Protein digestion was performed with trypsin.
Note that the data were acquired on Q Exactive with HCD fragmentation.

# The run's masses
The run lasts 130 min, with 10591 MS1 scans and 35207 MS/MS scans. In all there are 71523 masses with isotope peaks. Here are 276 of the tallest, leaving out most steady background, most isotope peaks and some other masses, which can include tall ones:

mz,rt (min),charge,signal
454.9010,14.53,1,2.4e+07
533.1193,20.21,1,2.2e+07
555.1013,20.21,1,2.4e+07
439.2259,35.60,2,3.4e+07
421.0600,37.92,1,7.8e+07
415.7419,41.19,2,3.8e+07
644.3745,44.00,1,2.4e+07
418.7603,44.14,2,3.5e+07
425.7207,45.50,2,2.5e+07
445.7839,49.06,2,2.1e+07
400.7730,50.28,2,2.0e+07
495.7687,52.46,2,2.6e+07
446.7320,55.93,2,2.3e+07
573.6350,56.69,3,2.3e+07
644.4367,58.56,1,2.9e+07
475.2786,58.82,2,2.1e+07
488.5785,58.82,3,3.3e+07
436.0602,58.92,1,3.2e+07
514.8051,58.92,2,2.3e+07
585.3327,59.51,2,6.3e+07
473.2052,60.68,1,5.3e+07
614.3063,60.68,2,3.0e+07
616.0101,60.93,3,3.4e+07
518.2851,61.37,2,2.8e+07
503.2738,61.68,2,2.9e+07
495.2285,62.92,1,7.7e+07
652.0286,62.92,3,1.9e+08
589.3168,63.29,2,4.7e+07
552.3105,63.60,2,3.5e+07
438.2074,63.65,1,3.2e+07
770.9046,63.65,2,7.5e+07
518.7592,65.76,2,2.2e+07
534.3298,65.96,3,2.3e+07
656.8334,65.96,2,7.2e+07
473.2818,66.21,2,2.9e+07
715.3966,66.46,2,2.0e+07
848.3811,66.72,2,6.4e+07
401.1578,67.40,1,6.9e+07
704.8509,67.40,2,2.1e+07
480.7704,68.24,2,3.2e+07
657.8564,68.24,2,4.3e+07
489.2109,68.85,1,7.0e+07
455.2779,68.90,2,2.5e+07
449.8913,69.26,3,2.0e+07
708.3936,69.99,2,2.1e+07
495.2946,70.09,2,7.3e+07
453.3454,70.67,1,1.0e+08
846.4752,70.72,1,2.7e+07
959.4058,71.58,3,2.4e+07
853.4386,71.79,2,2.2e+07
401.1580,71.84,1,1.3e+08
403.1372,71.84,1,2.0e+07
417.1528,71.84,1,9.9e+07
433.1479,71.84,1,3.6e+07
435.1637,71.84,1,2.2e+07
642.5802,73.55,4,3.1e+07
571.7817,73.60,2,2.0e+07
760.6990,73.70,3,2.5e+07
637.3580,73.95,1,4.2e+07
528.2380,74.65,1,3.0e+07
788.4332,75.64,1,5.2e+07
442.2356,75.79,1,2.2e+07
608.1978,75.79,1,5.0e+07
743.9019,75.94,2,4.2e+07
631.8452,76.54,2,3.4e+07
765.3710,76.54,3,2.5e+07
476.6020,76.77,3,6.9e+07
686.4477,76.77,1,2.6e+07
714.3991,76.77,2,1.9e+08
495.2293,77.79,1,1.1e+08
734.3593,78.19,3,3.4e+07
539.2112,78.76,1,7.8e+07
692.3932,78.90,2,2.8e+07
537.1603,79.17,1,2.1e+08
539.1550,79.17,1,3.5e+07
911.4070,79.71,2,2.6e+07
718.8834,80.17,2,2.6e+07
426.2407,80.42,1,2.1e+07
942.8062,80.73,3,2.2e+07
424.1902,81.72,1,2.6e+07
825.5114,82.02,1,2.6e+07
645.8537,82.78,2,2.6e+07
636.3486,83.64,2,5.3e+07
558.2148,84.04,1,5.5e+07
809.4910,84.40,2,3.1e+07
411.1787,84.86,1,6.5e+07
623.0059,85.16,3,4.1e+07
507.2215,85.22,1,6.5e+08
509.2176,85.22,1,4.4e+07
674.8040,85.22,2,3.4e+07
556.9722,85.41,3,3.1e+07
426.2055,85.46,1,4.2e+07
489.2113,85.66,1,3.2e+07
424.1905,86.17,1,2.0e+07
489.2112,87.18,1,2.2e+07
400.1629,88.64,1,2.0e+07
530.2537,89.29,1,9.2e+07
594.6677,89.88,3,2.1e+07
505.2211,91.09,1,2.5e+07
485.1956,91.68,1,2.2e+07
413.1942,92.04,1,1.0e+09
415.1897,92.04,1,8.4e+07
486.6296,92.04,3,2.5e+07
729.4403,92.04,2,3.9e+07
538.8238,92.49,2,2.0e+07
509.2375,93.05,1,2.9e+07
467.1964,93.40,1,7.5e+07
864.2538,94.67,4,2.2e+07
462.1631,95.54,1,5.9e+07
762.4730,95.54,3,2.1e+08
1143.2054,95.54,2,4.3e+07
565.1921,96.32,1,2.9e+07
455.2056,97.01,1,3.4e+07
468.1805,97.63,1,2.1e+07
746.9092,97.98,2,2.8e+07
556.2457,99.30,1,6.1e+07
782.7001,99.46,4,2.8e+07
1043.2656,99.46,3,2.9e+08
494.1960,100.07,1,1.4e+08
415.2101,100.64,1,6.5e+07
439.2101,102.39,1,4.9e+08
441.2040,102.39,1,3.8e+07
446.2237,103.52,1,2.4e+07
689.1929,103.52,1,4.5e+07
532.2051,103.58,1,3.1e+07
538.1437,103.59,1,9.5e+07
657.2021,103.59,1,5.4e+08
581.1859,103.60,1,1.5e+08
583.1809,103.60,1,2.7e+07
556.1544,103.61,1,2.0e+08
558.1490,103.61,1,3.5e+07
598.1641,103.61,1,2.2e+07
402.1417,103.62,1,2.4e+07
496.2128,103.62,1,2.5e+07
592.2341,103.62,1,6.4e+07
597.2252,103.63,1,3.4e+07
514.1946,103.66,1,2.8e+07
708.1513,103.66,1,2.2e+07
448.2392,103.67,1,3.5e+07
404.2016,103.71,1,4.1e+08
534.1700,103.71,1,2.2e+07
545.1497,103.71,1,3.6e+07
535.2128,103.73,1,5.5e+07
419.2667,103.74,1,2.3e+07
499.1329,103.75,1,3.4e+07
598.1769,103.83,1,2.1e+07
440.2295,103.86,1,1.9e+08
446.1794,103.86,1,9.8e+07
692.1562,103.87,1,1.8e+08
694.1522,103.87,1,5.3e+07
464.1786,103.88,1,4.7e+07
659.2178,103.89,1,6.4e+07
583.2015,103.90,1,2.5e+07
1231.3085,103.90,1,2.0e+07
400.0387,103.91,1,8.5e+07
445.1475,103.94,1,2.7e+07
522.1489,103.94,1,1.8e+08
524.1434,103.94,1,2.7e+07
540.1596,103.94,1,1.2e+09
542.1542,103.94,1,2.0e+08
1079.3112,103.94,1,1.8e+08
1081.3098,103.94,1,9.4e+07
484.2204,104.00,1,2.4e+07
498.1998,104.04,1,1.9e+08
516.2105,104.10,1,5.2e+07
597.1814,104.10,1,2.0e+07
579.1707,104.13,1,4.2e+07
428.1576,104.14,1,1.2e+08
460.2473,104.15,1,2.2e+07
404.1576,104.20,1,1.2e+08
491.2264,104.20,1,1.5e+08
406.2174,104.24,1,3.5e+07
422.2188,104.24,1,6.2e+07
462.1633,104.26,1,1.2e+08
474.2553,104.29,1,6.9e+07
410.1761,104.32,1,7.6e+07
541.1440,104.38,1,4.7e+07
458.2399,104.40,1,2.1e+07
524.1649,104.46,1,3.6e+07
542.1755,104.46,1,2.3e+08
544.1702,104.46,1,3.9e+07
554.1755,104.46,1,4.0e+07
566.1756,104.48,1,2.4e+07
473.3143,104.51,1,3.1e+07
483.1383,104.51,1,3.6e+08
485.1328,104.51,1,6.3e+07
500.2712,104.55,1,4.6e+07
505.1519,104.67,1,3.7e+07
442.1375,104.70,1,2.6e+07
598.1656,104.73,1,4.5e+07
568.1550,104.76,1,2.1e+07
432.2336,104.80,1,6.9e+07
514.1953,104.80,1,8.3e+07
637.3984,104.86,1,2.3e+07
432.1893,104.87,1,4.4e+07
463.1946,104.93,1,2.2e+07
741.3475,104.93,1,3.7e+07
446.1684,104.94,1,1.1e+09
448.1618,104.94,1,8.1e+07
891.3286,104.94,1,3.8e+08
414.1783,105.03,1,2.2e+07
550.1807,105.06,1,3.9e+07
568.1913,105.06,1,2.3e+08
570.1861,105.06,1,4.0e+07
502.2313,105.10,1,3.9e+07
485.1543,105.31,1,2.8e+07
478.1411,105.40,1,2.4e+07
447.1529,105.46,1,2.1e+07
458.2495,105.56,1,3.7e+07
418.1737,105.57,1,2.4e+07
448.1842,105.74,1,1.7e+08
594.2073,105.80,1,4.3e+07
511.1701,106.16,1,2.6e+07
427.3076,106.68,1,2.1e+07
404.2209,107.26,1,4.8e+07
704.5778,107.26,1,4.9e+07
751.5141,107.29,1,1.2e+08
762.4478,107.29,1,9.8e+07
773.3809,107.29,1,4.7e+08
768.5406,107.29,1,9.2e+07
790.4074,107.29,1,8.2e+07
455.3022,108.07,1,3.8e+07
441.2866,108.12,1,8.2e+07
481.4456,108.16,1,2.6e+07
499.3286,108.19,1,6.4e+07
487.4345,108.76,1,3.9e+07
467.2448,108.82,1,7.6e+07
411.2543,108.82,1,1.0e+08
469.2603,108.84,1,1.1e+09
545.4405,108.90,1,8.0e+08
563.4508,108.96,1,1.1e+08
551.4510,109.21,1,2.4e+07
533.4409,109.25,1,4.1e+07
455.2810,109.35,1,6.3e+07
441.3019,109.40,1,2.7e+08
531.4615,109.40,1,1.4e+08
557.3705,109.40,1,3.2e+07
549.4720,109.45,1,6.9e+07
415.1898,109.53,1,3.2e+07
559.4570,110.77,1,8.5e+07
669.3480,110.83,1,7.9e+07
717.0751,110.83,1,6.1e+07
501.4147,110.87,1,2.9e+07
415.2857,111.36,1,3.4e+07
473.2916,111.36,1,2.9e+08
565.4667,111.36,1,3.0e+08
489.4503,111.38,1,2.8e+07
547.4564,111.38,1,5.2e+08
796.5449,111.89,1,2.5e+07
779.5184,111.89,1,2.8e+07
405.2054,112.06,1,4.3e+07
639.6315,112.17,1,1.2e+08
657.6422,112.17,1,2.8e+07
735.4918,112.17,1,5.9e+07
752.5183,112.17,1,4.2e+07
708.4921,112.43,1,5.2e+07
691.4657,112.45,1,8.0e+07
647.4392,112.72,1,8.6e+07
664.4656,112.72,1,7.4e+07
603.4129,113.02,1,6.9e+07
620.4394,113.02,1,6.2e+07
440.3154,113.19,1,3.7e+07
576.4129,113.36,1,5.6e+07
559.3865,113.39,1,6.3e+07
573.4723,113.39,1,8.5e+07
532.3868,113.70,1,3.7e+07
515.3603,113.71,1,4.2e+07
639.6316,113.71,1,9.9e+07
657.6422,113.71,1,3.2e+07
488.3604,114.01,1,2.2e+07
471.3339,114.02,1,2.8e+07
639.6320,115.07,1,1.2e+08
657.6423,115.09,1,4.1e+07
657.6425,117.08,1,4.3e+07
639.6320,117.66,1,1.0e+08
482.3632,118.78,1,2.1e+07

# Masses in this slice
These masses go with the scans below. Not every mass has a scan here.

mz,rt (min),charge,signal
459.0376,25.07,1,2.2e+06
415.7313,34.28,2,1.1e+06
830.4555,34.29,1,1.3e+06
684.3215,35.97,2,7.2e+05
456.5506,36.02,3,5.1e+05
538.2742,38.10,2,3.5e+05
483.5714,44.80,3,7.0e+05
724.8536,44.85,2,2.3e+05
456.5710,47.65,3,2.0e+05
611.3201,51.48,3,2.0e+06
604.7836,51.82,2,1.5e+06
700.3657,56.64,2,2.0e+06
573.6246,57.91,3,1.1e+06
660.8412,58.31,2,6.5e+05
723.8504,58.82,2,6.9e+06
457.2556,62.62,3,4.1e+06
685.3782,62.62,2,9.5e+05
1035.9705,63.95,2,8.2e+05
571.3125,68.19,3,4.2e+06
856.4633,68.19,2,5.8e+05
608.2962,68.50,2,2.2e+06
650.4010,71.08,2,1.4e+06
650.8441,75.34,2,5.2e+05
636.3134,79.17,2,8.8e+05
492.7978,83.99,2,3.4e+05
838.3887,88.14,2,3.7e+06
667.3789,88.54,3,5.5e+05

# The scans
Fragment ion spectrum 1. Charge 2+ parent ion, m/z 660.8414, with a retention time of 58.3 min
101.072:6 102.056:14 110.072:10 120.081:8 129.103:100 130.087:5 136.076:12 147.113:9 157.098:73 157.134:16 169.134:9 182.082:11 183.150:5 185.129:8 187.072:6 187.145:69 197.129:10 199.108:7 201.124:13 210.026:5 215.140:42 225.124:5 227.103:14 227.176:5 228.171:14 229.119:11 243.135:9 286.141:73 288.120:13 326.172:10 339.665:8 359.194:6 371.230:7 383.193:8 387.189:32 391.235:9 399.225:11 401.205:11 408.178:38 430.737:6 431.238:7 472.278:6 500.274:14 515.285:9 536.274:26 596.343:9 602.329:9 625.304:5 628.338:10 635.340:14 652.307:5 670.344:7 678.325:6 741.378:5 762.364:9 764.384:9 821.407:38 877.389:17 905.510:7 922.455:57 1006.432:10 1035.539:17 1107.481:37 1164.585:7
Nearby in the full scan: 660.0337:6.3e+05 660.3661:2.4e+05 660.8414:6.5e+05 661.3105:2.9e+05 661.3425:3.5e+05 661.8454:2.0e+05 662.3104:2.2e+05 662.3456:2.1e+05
Peaks accounted for: GEV internal 286.141, y8 922.455, y7 821.407, y3 408.178, EVTG internal 387.189, y4 536.274, b5 500.274, imm(E) 102.056, y5 635.340, TGE internal 288.120, imm(Y) 136.076, b4 399.225, y1 182.082, y6 764.384, a4 371.230, a5 472.278
Candidate: GIEVTGEVKPEY (prob. 99%)

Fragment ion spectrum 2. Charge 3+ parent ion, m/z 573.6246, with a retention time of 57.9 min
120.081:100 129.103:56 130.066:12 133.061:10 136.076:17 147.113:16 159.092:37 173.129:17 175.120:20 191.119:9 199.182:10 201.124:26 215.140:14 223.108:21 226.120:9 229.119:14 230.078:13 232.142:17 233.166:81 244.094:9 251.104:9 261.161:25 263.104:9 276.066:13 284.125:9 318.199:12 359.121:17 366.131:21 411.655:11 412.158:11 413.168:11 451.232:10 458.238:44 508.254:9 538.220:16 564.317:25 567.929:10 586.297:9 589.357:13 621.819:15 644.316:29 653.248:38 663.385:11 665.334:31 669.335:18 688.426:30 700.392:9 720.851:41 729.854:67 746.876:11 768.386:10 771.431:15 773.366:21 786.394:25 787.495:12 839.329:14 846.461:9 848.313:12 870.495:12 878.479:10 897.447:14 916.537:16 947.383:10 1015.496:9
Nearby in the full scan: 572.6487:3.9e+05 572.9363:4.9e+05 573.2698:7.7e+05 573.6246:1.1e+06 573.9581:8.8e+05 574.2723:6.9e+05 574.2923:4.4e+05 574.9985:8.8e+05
Peaks accounted for: imm(F) 120.081, a2 233.166, y13 2+ 729.854, y4 458.238, y13-H2O 2+ 720.851, imm(W) 159.092, y12 2+ 665.334, y5 644.316, y14 2+ 786.394, b2 261.161, y6 773.366, y1 175.120, y2 232.142, y11 2+ 621.819, y7 2+ 451.232, y8 2+ 508.254, PEG internal 284.125, y10 2+ 586.297, y8 1015.496
Candidate: FLESAGVNKEWPEGR (prob. 99%)

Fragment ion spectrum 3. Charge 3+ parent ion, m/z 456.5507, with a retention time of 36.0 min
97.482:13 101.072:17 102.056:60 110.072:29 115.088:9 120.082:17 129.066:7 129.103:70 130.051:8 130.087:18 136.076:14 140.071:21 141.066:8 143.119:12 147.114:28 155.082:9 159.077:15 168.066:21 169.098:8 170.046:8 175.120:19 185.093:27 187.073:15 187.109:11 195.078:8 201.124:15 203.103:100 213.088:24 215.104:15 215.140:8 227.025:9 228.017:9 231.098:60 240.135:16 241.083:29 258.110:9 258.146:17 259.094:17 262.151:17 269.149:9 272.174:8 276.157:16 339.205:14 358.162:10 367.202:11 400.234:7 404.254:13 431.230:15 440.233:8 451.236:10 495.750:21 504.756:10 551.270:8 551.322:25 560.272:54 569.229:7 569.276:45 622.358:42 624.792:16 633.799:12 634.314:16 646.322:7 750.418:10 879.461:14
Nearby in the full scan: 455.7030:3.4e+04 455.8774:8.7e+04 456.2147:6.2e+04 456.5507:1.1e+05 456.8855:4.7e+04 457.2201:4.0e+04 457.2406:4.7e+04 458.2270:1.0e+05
Peaks accounted for: a2 203.103, y1-H2O 129.103, b2 231.098, imm(E) 102.056, y9-H2O 2+ 560.272, y9 2+ 569.276, y5 622.358, EE-H2O internal 241.083, y1 147.114, y4 551.322, b2-H2O 213.088, y8-H2O 2+ 495.750, y1-NH3 130.087, EE internal 259.094, imm(F) 120.082, y2-H2O 258.146, imm(Q) 101.072, y10-H2O 2+ 624.792, y2 276.157, y7-H2O 2+ 431.230, y7 879.461, y3 404.254, y10 2+ 633.799, y6-NH3 2+ 367.202, y8 2+ 504.756, y6 750.418, EQ internal 258.110, y7 2+ 440.233
Candidate: TEEEEQAFKEK (prob. 99%)

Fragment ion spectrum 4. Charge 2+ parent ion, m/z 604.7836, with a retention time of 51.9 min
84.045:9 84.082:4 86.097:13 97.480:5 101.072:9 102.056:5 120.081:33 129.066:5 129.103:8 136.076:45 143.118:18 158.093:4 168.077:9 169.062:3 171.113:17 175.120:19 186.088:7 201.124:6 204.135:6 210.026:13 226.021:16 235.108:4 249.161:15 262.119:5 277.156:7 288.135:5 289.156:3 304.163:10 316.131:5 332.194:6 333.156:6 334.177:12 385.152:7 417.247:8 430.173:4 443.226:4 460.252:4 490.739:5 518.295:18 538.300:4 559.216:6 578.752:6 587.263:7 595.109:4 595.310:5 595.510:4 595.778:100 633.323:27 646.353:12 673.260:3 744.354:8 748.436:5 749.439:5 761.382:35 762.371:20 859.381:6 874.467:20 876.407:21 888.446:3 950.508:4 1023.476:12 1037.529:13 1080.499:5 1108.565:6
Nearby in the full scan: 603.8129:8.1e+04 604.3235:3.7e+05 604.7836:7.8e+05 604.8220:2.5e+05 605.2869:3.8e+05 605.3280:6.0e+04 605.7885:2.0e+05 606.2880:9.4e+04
Peaks accounted for: prec-H2O 2+ 595.778, imm(F) 120.081, y5 633.323, y7 876.407, y6 762.371, y1 175.120, y4 518.295, imm(L/I) 86.097, y8 1023.476, y2 304.163, imm(E-H2O) 84.045, a1 101.072, b2-H2O 168.077, y3 417.247, y6-H2O 744.354, b2 186.088, b5-NH3 559.216, b3 333.156, y7-NH3 859.381, y9 1080.499, FN internal 262.119, imm(E) 102.056, b3-NH3 316.131, b4-NH3 430.173, a2 158.093, b2-NH3 169.062, b6-H2O 673.260
Candidate: QGFNEDTLER (prob. 99%)

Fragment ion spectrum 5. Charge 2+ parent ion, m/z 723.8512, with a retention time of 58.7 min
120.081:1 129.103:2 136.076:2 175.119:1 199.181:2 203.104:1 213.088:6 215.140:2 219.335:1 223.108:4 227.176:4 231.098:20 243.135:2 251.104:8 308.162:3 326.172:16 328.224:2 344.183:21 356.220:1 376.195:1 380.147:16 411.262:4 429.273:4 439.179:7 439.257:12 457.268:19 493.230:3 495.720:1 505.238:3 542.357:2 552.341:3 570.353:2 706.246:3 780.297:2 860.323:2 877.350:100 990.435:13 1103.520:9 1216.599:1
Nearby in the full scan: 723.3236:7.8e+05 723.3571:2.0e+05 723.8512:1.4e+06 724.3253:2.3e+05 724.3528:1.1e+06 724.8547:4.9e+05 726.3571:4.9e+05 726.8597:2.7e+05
Peaks accounted for: y7 877.350, b3 344.183, b2 231.098, b4 457.268, b3-H2O 326.172, y8 990.435, b4-H2O 439.257, y9 1103.520, y7 2+ 439.179, b2-H2O 213.088, IL internal 227.176, a4 429.273, b5-H2O 552.341, y4 505.238, a5 542.357, b5 570.353, IL-CO internal 199.181, TIL internal 328.224, TI internal 215.140, y6 780.297, y7-NH3 860.323, y1 175.119, y8 2+ 495.720, a2 203.104, y10 1216.599, y3 376.195
Candidate: ETILIPC(cam)DENSR (prob. 99%)

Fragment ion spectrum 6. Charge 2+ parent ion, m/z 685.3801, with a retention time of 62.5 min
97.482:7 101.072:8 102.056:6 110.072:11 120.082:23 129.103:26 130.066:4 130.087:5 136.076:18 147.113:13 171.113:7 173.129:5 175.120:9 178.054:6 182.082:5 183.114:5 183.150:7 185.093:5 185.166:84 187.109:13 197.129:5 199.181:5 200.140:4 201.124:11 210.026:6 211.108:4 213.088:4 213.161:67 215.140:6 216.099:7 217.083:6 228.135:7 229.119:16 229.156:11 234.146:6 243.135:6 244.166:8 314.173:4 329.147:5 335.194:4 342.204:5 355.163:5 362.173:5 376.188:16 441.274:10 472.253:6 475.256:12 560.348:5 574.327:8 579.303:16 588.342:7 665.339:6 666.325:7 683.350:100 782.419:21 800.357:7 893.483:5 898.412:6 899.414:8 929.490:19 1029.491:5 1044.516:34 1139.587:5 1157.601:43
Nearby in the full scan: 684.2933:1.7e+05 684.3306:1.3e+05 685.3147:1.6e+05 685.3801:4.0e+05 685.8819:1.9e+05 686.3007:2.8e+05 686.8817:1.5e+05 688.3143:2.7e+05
Peaks accounted for: y6 683.350, a2 185.166, b2 213.161, y10 1157.601, y9 1044.516, y1-H2O 129.103, imm(F) 120.082, y7 782.419, y8 929.490, LDF internal 376.188, y10 2+ 579.303, LD internal 229.119, y1 147.113, LDFV internal 475.256, LD-CO internal 201.124, imm(H) 110.072, b4 441.274, y6-NH3 666.325, b5 588.342, y6-H2O 665.339, y4 472.253, y2 234.146, DFV internal 362.173, y10-H2O 1139.587, y1-NH3 130.087, a5 560.348, VP internal 197.129, ILD internal 342.204, y3 335.194
Candidate: VILDFVPNHTSK (prob. 99%)

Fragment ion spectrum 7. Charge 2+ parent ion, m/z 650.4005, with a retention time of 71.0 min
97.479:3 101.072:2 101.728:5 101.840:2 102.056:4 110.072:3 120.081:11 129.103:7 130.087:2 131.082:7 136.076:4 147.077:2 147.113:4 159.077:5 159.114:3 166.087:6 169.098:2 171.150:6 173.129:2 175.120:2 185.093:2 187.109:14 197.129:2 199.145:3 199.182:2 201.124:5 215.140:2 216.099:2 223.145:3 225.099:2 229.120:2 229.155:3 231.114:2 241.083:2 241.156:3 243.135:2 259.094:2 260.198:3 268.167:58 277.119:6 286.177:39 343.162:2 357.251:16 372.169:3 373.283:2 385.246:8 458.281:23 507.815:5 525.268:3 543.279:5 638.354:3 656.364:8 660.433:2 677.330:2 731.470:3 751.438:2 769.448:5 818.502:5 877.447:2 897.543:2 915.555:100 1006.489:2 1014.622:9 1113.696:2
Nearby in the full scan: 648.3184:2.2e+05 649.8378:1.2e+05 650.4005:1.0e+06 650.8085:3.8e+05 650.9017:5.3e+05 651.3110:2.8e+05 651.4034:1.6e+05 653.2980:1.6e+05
Peaks accounted for: y9 915.555, b3-H2O 268.167, b3 286.177, y9 2+ 458.281, a4 357.251, b2 187.109, y10 1014.622, b4 385.246, SA-CO internal 131.082, y1-H2O 129.103, VV-CO internal 171.150, SA internal 159.077, y10 2+ 507.815, y8 818.502, PSASSL internal 543.279, SL internal 201.124, y1 147.113, a2 159.114, y7 731.470, VV internal 199.145, y2 260.198, b2-H2O 169.098, y6 660.433, y11 1113.696, y1-NH3 130.087, VP internal 197.129, SL-CO internal 173.129, y9-H2O 897.543, PSAS internal 343.162, PS internal 185.093, y3 373.283
Candidate: VSVVPSASSLIIK (prob. 99%)

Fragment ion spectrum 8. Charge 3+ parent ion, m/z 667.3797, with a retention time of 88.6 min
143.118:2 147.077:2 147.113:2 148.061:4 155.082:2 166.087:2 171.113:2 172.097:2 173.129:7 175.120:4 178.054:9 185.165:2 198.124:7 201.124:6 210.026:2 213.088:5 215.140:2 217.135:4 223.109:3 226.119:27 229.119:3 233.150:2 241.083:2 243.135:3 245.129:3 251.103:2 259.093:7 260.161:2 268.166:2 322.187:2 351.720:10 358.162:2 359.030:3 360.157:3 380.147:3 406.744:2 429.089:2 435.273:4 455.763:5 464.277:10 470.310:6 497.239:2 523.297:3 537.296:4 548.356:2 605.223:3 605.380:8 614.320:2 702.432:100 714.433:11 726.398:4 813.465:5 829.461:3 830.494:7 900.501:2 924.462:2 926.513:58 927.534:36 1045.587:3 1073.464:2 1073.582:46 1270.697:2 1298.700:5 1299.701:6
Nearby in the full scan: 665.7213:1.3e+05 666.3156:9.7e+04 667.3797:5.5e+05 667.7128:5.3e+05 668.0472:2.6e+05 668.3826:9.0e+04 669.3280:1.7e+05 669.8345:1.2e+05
Peaks accounted for: y6 702.432, b8 926.513, b9 1073.582, PQ internal 226.119, b6 714.433, y8 2+ 464.277, y6 2+ 351.720, y5 605.380, y7 830.494, a2 173.129, PQ-CO internal 198.124, b4 470.310, b2 201.124, b11 M+1 1299.701, y8-NH3 2+ 455.763, b11 1298.700, y7-NH3 813.465, PD internal 213.088, y3 435.273, PF-CO internal 217.135, b9 2+ 537.296, y1 175.120, FPD internal 360.157, PF internal 245.129, a9 1045.587, a11 1270.697, PGI internal 268.166, y4 548.356, GI-CO internal 143.118, y2 322.187, PG internal 155.082, y15 2+ 900.501, GI internal 171.113
Candidate: SLIRPFPDFPQPGILFR (prob. 99%)

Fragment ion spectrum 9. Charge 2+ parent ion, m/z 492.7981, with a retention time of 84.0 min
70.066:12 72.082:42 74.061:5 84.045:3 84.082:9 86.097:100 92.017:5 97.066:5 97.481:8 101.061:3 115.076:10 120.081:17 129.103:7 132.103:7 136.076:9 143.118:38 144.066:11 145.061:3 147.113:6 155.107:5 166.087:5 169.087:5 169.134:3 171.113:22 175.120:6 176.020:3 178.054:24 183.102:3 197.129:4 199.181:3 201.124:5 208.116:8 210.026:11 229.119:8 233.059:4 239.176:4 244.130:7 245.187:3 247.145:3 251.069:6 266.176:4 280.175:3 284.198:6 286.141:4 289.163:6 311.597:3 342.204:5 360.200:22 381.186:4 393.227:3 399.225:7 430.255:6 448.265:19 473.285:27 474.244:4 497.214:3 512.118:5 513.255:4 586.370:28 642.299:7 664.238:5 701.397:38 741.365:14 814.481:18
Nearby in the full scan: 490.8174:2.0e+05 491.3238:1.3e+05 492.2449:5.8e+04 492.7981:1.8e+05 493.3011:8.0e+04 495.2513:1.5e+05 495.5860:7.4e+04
Peaks accounted for: imm(L/I) 86.097, a2 143.118, y6 701.397, y5 586.370, y4 473.285, b2 171.113, y3 360.200, y7 814.481, LD internal 229.119, b4 399.225, y1 175.120, b3 284.198, y2 289.163, LD-CO internal 201.124, LLD internal 342.204
Candidate: GLLDLLANR (prob. 99%)

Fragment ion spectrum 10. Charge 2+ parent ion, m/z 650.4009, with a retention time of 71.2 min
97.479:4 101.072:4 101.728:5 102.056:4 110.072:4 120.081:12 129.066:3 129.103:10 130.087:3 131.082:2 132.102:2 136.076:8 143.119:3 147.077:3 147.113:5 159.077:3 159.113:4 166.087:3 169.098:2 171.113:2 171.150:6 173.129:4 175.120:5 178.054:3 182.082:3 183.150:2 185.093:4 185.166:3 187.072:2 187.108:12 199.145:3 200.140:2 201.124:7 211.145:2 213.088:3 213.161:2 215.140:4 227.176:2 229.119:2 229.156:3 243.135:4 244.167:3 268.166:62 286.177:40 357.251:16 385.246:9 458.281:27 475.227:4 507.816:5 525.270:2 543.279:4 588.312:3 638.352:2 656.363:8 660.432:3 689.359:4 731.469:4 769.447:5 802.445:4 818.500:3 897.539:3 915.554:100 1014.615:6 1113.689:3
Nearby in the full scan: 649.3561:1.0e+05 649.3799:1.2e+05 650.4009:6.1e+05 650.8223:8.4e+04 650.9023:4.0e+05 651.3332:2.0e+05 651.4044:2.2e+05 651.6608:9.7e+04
Same precursor as scan 7 and at about the same time. The peaks in common include scan 7's y6, y7, y8, y9, y9 2+, y10, y10 2+ and y11.
Peaks accounted for: y9 915.554, b3-H2O 268.166, b3 286.177, y9 2+ 458.281, a4 357.251, b2 187.108, y1-H2O 129.103, b4 385.246, SL internal 201.124, y10 1014.615, VV-CO internal 171.150, y1 147.113, y10 2+ 507.816, PS internal 185.093, SL-CO internal 173.129, y7 731.469, a2 159.113, PSASSL internal 543.279, y8 818.500, SA internal 159.077, VV internal 199.145, y9-H2O 897.539, y6 660.432, y1-NH3 130.087, y11 1113.689, SA-CO internal 131.082, b2-H2O 169.098, LI internal 227.176
Candidate: VSVVPSASSLIIK (prob. 99%)

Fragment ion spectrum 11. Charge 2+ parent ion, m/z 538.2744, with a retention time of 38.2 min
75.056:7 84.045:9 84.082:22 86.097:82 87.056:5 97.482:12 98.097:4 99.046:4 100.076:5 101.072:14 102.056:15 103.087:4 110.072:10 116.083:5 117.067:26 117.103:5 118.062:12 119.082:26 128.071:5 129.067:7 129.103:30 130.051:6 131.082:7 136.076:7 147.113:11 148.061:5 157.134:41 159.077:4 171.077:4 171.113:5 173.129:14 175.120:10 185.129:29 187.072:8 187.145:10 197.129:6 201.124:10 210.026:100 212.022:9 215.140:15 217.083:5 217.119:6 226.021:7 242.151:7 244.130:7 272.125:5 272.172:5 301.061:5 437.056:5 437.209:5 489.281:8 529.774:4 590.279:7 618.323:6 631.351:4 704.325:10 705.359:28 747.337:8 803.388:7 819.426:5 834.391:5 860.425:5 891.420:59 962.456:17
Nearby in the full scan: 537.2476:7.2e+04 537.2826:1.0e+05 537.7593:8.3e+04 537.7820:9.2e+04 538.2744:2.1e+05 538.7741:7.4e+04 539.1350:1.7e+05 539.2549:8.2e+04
Peaks accounted for: imm(L/I) 86.097, y8 891.420, a2 157.134, b2 185.129, y6 705.359, y9 962.456, imm(E) 102.056, y1 175.120, imm(E-H2O) 84.045, y4 489.281, b3 242.151, y5 618.323, imm(N) 87.056, y8-H2O 2+ 437.209, y7 834.391
Candidate: LAGESESNLR (prob. 98%)

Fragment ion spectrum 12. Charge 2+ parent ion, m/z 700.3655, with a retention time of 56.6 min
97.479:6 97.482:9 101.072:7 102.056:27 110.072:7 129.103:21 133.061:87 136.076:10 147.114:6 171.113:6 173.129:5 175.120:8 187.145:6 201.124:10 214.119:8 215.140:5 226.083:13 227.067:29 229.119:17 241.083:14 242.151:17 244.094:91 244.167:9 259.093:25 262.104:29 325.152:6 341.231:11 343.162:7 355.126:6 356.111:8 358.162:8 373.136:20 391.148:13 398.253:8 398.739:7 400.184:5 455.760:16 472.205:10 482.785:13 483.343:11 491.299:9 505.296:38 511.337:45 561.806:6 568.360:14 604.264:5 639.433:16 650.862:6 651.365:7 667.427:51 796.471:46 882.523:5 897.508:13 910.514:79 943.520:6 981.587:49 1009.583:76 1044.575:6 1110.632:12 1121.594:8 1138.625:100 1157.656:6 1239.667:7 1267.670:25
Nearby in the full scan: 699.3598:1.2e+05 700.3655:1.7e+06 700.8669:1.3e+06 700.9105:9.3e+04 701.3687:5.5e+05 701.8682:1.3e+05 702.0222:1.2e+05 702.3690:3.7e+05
Peaks accounted for: b11 1138.625, y2-H2O 244.094, y1 133.061, b9 910.514, b10 1009.583, b7 667.427, a10 981.587, b8 796.471, b5 511.337, b10 2+ 505.296, y2 262.104, imm(E) 102.056, b12 1267.670, EE internal 259.093, y3-H2O 373.136, LAG internal 242.151, VE internal 229.119, a7 639.433, b9 2+ 455.760, EE-H2O internal 241.083, b6 568.360, y3 391.148, a11 1110.632, a5 483.343, b3 341.231, y4-H2O 472.205, VE-CO internal 201.124, b4 398.253, NV internal 214.119, VEE internal 358.162, b11-NH3 1121.594, VEN internal 343.162, b8 2+ 398.739, a12 1239.667, GI internal 171.113, VEN-H2O internal 325.152, GVEN internal 400.184, a9 882.523, y5 604.264
Candidate: RLAGIGVENVEEN (prob. 99%)

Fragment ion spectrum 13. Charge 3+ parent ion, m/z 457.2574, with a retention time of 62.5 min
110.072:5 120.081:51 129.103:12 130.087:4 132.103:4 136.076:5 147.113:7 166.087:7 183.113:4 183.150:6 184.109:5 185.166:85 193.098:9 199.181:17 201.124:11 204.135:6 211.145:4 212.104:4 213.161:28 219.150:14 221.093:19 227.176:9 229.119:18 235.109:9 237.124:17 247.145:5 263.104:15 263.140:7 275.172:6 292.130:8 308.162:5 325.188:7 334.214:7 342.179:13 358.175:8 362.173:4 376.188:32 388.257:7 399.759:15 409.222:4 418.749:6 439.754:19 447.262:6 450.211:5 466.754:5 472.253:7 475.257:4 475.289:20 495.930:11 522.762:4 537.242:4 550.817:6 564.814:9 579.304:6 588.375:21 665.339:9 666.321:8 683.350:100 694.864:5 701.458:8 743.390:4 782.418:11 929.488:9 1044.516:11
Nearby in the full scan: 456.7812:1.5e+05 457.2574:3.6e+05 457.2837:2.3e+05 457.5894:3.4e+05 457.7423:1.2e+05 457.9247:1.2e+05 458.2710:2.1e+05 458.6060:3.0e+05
Same neutral mass as scan 6, in a different charge state and at about the same time. Recurring here: that scan's b2, y1, y4, y6, y7, y8, y9 and y10 2+.
Peaks accounted for: y6 683.350, a2 185.166, imm(F) 120.081, LDF internal 376.188, b2 213.161, LD internal 229.119, IL-CO internal 199.181, DF internal 263.104, FV-CO internal 219.150, y6 2+ 342.179, y1-H2O 129.103, y7 782.418, LD-CO internal 201.124, y9 1044.516, y8 929.488, DF-CO internal 235.109, IL internal 227.176, y6-H2O 665.339, y6-NH3 666.321, y4 472.253, y1 147.113, y10 2+ 579.304, FV internal 247.145, imm(H) 110.072, PNHT internal 450.211, PN-CO internal 184.109, y1-NH3 130.087, LDFV internal 475.257, y9 2+ 522.762, DFV internal 362.173, PN internal 212.104, PNHTS internal 537.242
Candidate: VILDFVPNHTSK (prob. 99%)

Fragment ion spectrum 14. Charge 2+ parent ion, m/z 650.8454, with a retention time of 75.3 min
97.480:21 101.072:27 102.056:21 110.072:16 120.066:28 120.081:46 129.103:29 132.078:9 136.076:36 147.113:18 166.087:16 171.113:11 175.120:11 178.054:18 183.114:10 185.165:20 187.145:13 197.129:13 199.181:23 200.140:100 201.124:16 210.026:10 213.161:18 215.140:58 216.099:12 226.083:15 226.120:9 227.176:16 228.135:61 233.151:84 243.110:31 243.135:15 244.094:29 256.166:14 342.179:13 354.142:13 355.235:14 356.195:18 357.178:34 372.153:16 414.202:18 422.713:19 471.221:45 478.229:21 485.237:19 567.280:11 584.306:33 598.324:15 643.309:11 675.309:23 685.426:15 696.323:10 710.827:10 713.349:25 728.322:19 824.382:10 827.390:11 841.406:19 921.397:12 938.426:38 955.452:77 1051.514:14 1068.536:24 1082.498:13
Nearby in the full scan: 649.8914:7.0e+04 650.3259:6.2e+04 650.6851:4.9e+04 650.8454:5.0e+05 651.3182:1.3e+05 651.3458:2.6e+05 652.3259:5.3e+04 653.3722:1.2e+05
Peaks accounted for: a2 200.140, y2 233.151, b8 955.452, b2 228.135, y2-H2O 215.140, b4 471.221, b8-NH3 938.426, INE internal 357.178, b5 584.306, NQ internal 243.110, NE internal 244.094, y1 120.066, imm(Q) 101.072, b6 713.349, b9 1068.536, IL-CO internal 199.181, y1-H2O 102.056, IENQ internal 485.237, NQI internal 356.195, IL internal 227.176, ENQ internal 372.153, EI internal 243.135, NE-H2O internal 226.083, b9-NH3 1051.514, QIL internal 355.235, b3 342.179, ENQ-H2O internal 354.142, NE-CO internal 216.099, b5-NH3 567.280, b7 827.390, b6-NH3 696.323
Candidate: NINEIENQILT (prob. 99%)

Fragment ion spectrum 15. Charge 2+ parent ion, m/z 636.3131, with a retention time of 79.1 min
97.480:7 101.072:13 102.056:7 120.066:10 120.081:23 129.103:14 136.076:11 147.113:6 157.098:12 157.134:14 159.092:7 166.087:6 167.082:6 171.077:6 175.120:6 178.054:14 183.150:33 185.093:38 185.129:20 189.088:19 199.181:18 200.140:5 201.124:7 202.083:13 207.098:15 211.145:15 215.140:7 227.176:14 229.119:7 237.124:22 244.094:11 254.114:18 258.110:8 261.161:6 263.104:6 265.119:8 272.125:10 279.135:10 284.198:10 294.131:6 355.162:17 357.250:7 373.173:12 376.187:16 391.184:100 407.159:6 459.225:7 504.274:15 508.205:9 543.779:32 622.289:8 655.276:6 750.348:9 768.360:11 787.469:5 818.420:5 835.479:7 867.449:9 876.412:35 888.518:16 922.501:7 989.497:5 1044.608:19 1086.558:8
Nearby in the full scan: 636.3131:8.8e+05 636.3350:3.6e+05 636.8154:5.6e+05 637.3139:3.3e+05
Peaks accounted for: y4 391.184, imm(F) 120.081, a2 237.124, y2-H2O 189.088, PSS-H2O internal 254.114, DFL internal 376.187, y2 207.098, y5 504.274, imm(Q) 101.072, y4-H2O 373.173, b6 768.360, imm(Y) 136.076, PSS internal 272.125, y1 120.066, b4 508.205, b6-H2O 750.348, b2 265.119, y1-H2O 102.056, YQD internal 407.159, y3 294.131, b5 655.276, y9-H2O 989.497
Candidate: TYQDFLIPSST (prob. 99%)

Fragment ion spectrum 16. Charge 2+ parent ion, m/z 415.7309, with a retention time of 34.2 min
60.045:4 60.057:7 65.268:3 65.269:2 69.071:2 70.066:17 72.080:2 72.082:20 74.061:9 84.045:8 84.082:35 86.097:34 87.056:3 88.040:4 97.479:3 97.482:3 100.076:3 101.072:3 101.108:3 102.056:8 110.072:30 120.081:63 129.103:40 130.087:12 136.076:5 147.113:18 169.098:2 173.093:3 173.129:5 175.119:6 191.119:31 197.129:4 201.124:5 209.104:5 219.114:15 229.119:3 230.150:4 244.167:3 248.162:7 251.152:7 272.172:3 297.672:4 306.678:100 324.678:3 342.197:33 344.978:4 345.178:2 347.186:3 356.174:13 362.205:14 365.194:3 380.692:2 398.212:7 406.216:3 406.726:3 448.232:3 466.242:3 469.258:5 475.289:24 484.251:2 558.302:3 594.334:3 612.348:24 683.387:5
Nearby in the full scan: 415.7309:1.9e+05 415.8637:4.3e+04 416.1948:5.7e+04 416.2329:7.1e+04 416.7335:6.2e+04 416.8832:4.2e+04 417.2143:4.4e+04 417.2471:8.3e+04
Peaks accounted for: y5 2+ 306.678, imm(F) 120.081, y1-H2O 129.103, imm(K-NH3) 84.082, imm(L/I) 86.097, y6 2+ 342.197, a2 191.119, imm(H) 110.072, y5 612.348, y4 475.289, y1 147.113, b2 219.114, y3 362.205, b3 356.174, y1-NH3 130.087, imm(T) 74.061, y2 248.162, HL internal 251.152, AH internal 209.104, y6 683.387, b4 469.258, y5-H2O 2+ 297.672, y2-H2O 230.150, y5-H2O 594.334, HLN internal 365.194, imm(N) 87.056, imm(K) 101.108, HLNT internal 466.242, prec-H2O 2+ 406.726, y3-NH3 345.178
Candidate: FAHLNTK (prob. 99%)

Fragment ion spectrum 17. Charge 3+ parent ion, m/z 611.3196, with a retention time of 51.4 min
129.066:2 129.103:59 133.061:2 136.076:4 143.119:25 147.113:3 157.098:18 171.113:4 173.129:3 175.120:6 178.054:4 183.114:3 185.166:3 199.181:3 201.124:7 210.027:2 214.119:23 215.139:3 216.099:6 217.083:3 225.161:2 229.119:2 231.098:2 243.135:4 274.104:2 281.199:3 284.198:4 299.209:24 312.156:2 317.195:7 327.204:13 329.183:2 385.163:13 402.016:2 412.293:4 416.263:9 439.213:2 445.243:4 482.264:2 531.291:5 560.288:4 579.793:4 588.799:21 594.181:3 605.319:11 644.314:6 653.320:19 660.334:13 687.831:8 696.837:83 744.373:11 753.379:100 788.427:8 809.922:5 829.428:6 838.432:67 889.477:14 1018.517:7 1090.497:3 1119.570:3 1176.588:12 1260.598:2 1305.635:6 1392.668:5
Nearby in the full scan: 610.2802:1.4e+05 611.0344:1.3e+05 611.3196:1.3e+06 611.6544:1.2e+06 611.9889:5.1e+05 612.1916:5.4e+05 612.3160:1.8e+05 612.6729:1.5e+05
Peaks accounted for: y14 2+ 753.379, y13 2+ 696.837, y16 2+ 838.432, a2 129.103, GI-CO internal 143.119, a4 299.209, b3 214.119, y11 2+ 588.799, y12 2+ 653.320, b2 157.098, y8 889.477, b4 327.204, y6 660.334, y11 1176.588, y14-H2O 2+ 744.373, prec-H2O 3+ 605.319, y4 416.263, y13-H2O 2+ 687.831, y7 788.427, y9 1018.517, IS internal 201.124, y3 317.195, b17 2+ 829.428, y1 175.120, y12 1305.635, y12-H2O 2+ 644.314, y13 1392.668, y5 531.291, y15 2+ 809.922, GI internal 171.113, y10 2+ 560.288, y8 2+ 445.243, GII internal 284.198, y11-H2O 2+ 579.793, y10 1119.570, IS-CO internal 173.129, SE internal 217.083, IS-H2O internal 183.114, TE internal 231.098, SEG internal 274.104
Candidate: GVGIISEGTETKEDVAAR (prob. 99%)

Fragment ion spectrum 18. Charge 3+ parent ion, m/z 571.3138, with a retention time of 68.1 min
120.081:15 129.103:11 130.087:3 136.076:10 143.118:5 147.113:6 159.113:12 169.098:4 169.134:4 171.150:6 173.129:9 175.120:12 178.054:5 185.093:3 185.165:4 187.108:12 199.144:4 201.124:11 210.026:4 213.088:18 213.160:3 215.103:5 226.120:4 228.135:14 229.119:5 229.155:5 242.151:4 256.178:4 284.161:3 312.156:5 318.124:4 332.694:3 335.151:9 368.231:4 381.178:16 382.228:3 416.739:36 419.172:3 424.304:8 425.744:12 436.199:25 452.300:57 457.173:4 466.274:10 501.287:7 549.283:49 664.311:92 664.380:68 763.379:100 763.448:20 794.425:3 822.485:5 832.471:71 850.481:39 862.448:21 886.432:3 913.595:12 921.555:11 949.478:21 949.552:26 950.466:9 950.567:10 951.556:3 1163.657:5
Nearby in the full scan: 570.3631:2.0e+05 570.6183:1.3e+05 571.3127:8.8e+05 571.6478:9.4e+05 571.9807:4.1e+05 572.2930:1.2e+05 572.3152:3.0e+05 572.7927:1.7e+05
Peaks accounted for: y6 763.379, y5 664.311, b8-H2O 832.471, b6 664.380, b4 452.300, y4 549.283, b8 850.481, b8-H2O 2+ 416.739, b9 949.552, y3 436.199, y8 949.478, y7 862.448, b7 763.448, PD internal 213.088, y1 175.120, VS internal 187.108, VS-CO internal 159.113, b8 2+ 425.744, DL-CO internal 201.124, a9 921.555, b9-H2O 2+ 466.274, y2 335.151, a4 424.304, VV-CO internal 171.150, DL internal 229.119, VPD internal 312.156, DV internal 215.103, a8 822.485, VV internal 199.144, b2 256.178, VS-H2O internal 169.098, y2-NH3 318.124, b7 2+ 382.228, b6 2+ 332.694, y3-NH3 419.172, PD-CO internal 185.093
Candidate: RVPVPDVSVVDLTC(cam)R (prob. 99%)

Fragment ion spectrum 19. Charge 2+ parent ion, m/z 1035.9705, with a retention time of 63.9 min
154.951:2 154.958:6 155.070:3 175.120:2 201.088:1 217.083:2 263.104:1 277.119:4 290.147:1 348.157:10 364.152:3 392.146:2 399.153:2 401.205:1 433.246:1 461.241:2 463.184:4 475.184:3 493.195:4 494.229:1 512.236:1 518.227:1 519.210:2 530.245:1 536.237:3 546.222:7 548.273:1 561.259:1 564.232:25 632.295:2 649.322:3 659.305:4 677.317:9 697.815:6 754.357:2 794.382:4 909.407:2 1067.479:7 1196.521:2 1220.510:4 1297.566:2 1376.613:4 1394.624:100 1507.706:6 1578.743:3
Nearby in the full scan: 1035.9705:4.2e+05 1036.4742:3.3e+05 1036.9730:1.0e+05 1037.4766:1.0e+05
Peaks accounted for: y12 1394.624, b5 564.232, FEA internal 348.157, b6 677.317, y9 1067.479, b5-H2O 546.222, y12 2+ 697.815, y13 1507.706, b4 493.195, y12-H2O 1376.613, y6 794.382, b6-H2O 659.305, FE internal 277.119, DFEA internal 463.184, b3 364.152, a6 649.322, a5 536.237, b4-H2O 475.184, y14 1578.743, y10 1196.521, y11 1297.566, y13 2+ 754.357, DFE internal 392.146, y1 175.120, FEAI internal 461.241, y7 909.407, b2 217.083, DF internal 263.104, y2 290.147, EA internal 201.088
Candidate: TDFEAIPTEGTDQNYVDR (prob. 99%)

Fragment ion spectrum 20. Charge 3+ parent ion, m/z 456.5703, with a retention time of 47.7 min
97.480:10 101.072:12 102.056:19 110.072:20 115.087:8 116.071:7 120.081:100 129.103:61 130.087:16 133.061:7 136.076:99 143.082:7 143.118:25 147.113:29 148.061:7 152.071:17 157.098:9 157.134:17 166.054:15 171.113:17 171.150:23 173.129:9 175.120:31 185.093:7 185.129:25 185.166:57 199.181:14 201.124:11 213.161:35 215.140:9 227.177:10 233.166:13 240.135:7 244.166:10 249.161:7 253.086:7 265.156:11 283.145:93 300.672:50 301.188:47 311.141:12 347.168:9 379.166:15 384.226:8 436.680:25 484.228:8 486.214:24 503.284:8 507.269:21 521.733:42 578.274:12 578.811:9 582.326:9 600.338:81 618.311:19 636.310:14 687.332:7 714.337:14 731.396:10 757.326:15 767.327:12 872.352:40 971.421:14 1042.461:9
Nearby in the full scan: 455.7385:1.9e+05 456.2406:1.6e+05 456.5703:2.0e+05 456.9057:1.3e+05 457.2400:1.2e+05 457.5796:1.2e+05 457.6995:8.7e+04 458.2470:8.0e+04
Peaks accounted for: a2 185.166, y10 2+ 521.733, y8 872.352, b2 213.161, y1 175.120, y8 2+ 436.680, y9 2+ 486.214, imm(H) 110.072, imm(E) 102.056, y7 2+ 379.166, y7 757.326, y9 971.421, y11 2+ 578.274, y10 1042.461, y3 347.168, y4 484.228
Candidate: VLIAVDGSEHGDR (prob. 99%)

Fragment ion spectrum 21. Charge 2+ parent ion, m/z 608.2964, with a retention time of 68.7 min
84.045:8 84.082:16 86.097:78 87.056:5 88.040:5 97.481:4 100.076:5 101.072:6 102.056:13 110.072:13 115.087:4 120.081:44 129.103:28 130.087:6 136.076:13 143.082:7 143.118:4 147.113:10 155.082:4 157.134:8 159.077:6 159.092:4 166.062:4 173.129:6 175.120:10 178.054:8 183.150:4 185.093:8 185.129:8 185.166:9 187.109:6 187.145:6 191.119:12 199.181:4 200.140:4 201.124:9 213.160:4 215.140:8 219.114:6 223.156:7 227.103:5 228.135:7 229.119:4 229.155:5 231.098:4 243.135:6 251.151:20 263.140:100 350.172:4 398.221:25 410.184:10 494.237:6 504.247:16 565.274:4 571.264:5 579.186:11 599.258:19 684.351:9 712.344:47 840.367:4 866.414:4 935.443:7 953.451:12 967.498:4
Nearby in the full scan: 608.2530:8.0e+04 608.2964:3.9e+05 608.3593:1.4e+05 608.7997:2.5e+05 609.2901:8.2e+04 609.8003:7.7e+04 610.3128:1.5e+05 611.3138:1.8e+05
Peaks accounted for: y2 263.140, imm(L/I) 86.097, b6 712.344, imm(F) 120.081, HI internal 251.151, b5 599.258, y5 504.247, imm(H) 110.072, b9 953.451, a2 191.119, a6 684.351, imm(Q-NH3) 84.045, SP internal 185.093, b9-H2O 935.443, HI-CO internal 223.156, b2 219.114, DQHI internal 494.237, imm(Q) 101.072, a5 571.264, imm(D) 88.040, y3 350.172, PG internal 155.082, b8 866.414
Candidate: FADQHIPGSPF (prob. 98%)

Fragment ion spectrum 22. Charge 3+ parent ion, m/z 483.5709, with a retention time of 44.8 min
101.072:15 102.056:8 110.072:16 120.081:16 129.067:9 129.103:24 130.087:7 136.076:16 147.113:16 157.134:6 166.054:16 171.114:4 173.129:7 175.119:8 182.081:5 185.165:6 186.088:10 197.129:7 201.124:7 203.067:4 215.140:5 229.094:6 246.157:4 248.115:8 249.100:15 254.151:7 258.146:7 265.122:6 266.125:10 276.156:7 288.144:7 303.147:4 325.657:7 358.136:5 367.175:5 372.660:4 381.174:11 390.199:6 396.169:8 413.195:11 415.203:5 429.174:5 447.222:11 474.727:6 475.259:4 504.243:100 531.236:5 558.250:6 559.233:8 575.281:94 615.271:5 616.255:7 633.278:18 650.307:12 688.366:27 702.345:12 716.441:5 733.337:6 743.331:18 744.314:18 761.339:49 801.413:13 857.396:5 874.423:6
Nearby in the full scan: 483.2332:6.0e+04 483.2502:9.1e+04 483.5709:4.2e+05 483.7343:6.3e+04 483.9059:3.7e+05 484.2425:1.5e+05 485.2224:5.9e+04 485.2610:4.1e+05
Peaks accounted for: y5 504.243, y6 575.281, b6 761.339, y7 688.366, y1-H2O 129.103, b5 633.278, b6-H2O 743.331, b6-NH3 744.314, imm(Y) 136.076, imm(F) 120.081, y1 147.113, imm(H) 110.072, b2-NH3 249.100, a1 101.072, b6 2+ 381.174, y4 447.222, b3 413.195, GQ internal 186.088, b2 266.125, AG internal 129.067, imm(E) 102.056, b3-NH3 396.169, b2-H2O 248.115, b4-NH3 559.233, y2 276.156, y2-H2O 258.146, y6 2+ 288.144, y1-NH3 130.087, b5-NH3 616.255, b7 874.423, y3 390.199, GGN internal 229.094, b4-H2O 558.250, b5-H2O 615.271, GGNE internal 358.136, b7-NH3 857.396, b6-NH3 2+ 372.660
Candidate: QHFYGQLAGGNEK (prob. 99%)

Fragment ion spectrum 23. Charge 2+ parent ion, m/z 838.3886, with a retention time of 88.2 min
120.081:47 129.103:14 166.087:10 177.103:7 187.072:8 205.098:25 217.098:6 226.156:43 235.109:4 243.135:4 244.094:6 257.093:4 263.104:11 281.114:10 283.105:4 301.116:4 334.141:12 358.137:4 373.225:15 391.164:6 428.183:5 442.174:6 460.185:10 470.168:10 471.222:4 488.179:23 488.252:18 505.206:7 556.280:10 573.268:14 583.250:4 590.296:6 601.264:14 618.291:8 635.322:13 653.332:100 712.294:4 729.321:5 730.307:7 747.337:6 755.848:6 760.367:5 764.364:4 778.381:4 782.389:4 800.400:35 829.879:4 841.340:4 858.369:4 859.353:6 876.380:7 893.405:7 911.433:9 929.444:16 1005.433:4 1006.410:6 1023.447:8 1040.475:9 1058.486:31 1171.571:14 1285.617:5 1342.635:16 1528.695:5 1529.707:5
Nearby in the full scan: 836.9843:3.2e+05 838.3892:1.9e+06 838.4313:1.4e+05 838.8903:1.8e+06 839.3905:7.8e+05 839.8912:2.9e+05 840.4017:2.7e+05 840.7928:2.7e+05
Peaks accounted for: y5 653.332, imm(F) 120.081, PK internal 226.156, y6 800.400, y8 1058.486, b2 205.098, b5-NH3 488.179, PKFD internal 488.252, y11 1342.635, y7 929.444, FPK internal 373.225, b6-NH3 601.264, y9 1171.571, y5-H2O 635.322, b3 334.141, y2-H2O 263.104, y1 166.087, y4 556.280, y2 281.114, y7-H2O 911.433, y8-H2O 1040.475, GE internal 187.072, b9 1023.447, b6 618.291, b8 876.380, a2 177.103, b5 505.206, b7-NH3 730.307, b8-NH3 859.353, b4 391.164, b9-NH3 1006.410, a6 590.296, GEG internal 244.094, b13 2+ 755.848, b7 747.337, y13 M+1 1529.707, y3 428.183, b7-H2O 729.321, y13 1528.695, y10 1285.617, EGN-H2O internal 283.105, b8-H2O 858.369, LE internal 243.135, b9-H2O 1005.433, EGN internal 301.116, prec-NH3 2+ 829.879, GEGN internal 358.137, y6-H2O 782.389
Candidate: FGEGNLEEFPKFDF (prob. 99%)

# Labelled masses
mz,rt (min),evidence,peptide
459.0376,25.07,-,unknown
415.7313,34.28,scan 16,FAHLNTK
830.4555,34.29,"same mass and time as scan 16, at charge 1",FAHLNTK
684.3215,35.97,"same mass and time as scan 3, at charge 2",TEEEEQAFKEK
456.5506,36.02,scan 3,TEEEEQAFKEK
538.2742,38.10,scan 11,LAGESESNLR
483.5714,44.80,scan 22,QHFYGQLAGGNEK
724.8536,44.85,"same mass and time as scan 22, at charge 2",QHFYGQLAGGNEK
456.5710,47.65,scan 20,VLIAVDGSEHGDR
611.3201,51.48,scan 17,GVGIISEGTETKEDVAAR
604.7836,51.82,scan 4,QGFNEDTLER
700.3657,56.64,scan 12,RLAGIGVENVEEN
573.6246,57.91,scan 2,FLESAGVNKEWPEGR
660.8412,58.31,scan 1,GIEVTGEVKPEY
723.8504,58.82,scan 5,ETILIPC(cam)DENSR
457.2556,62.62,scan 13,VILDFVPNHTSK
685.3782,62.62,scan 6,VILDFVPNHTSK
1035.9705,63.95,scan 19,TDFEAIPTEGTDQNYVDR
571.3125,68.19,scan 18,RVPVPDVSVVDLTC(cam)R
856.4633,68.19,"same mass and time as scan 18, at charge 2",RVPVPDVSVVDLTC(cam)R
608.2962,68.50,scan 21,FADQHIPGSPF
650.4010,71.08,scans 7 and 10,VSVVPSASSLIIK
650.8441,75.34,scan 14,NINEIENQILT
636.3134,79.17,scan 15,TYQDFLIPSST
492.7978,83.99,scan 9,GLLDLLANR
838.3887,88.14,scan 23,FGEGNLEEFPKFDF
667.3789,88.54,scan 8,SLIRPFPDFPQPGILFR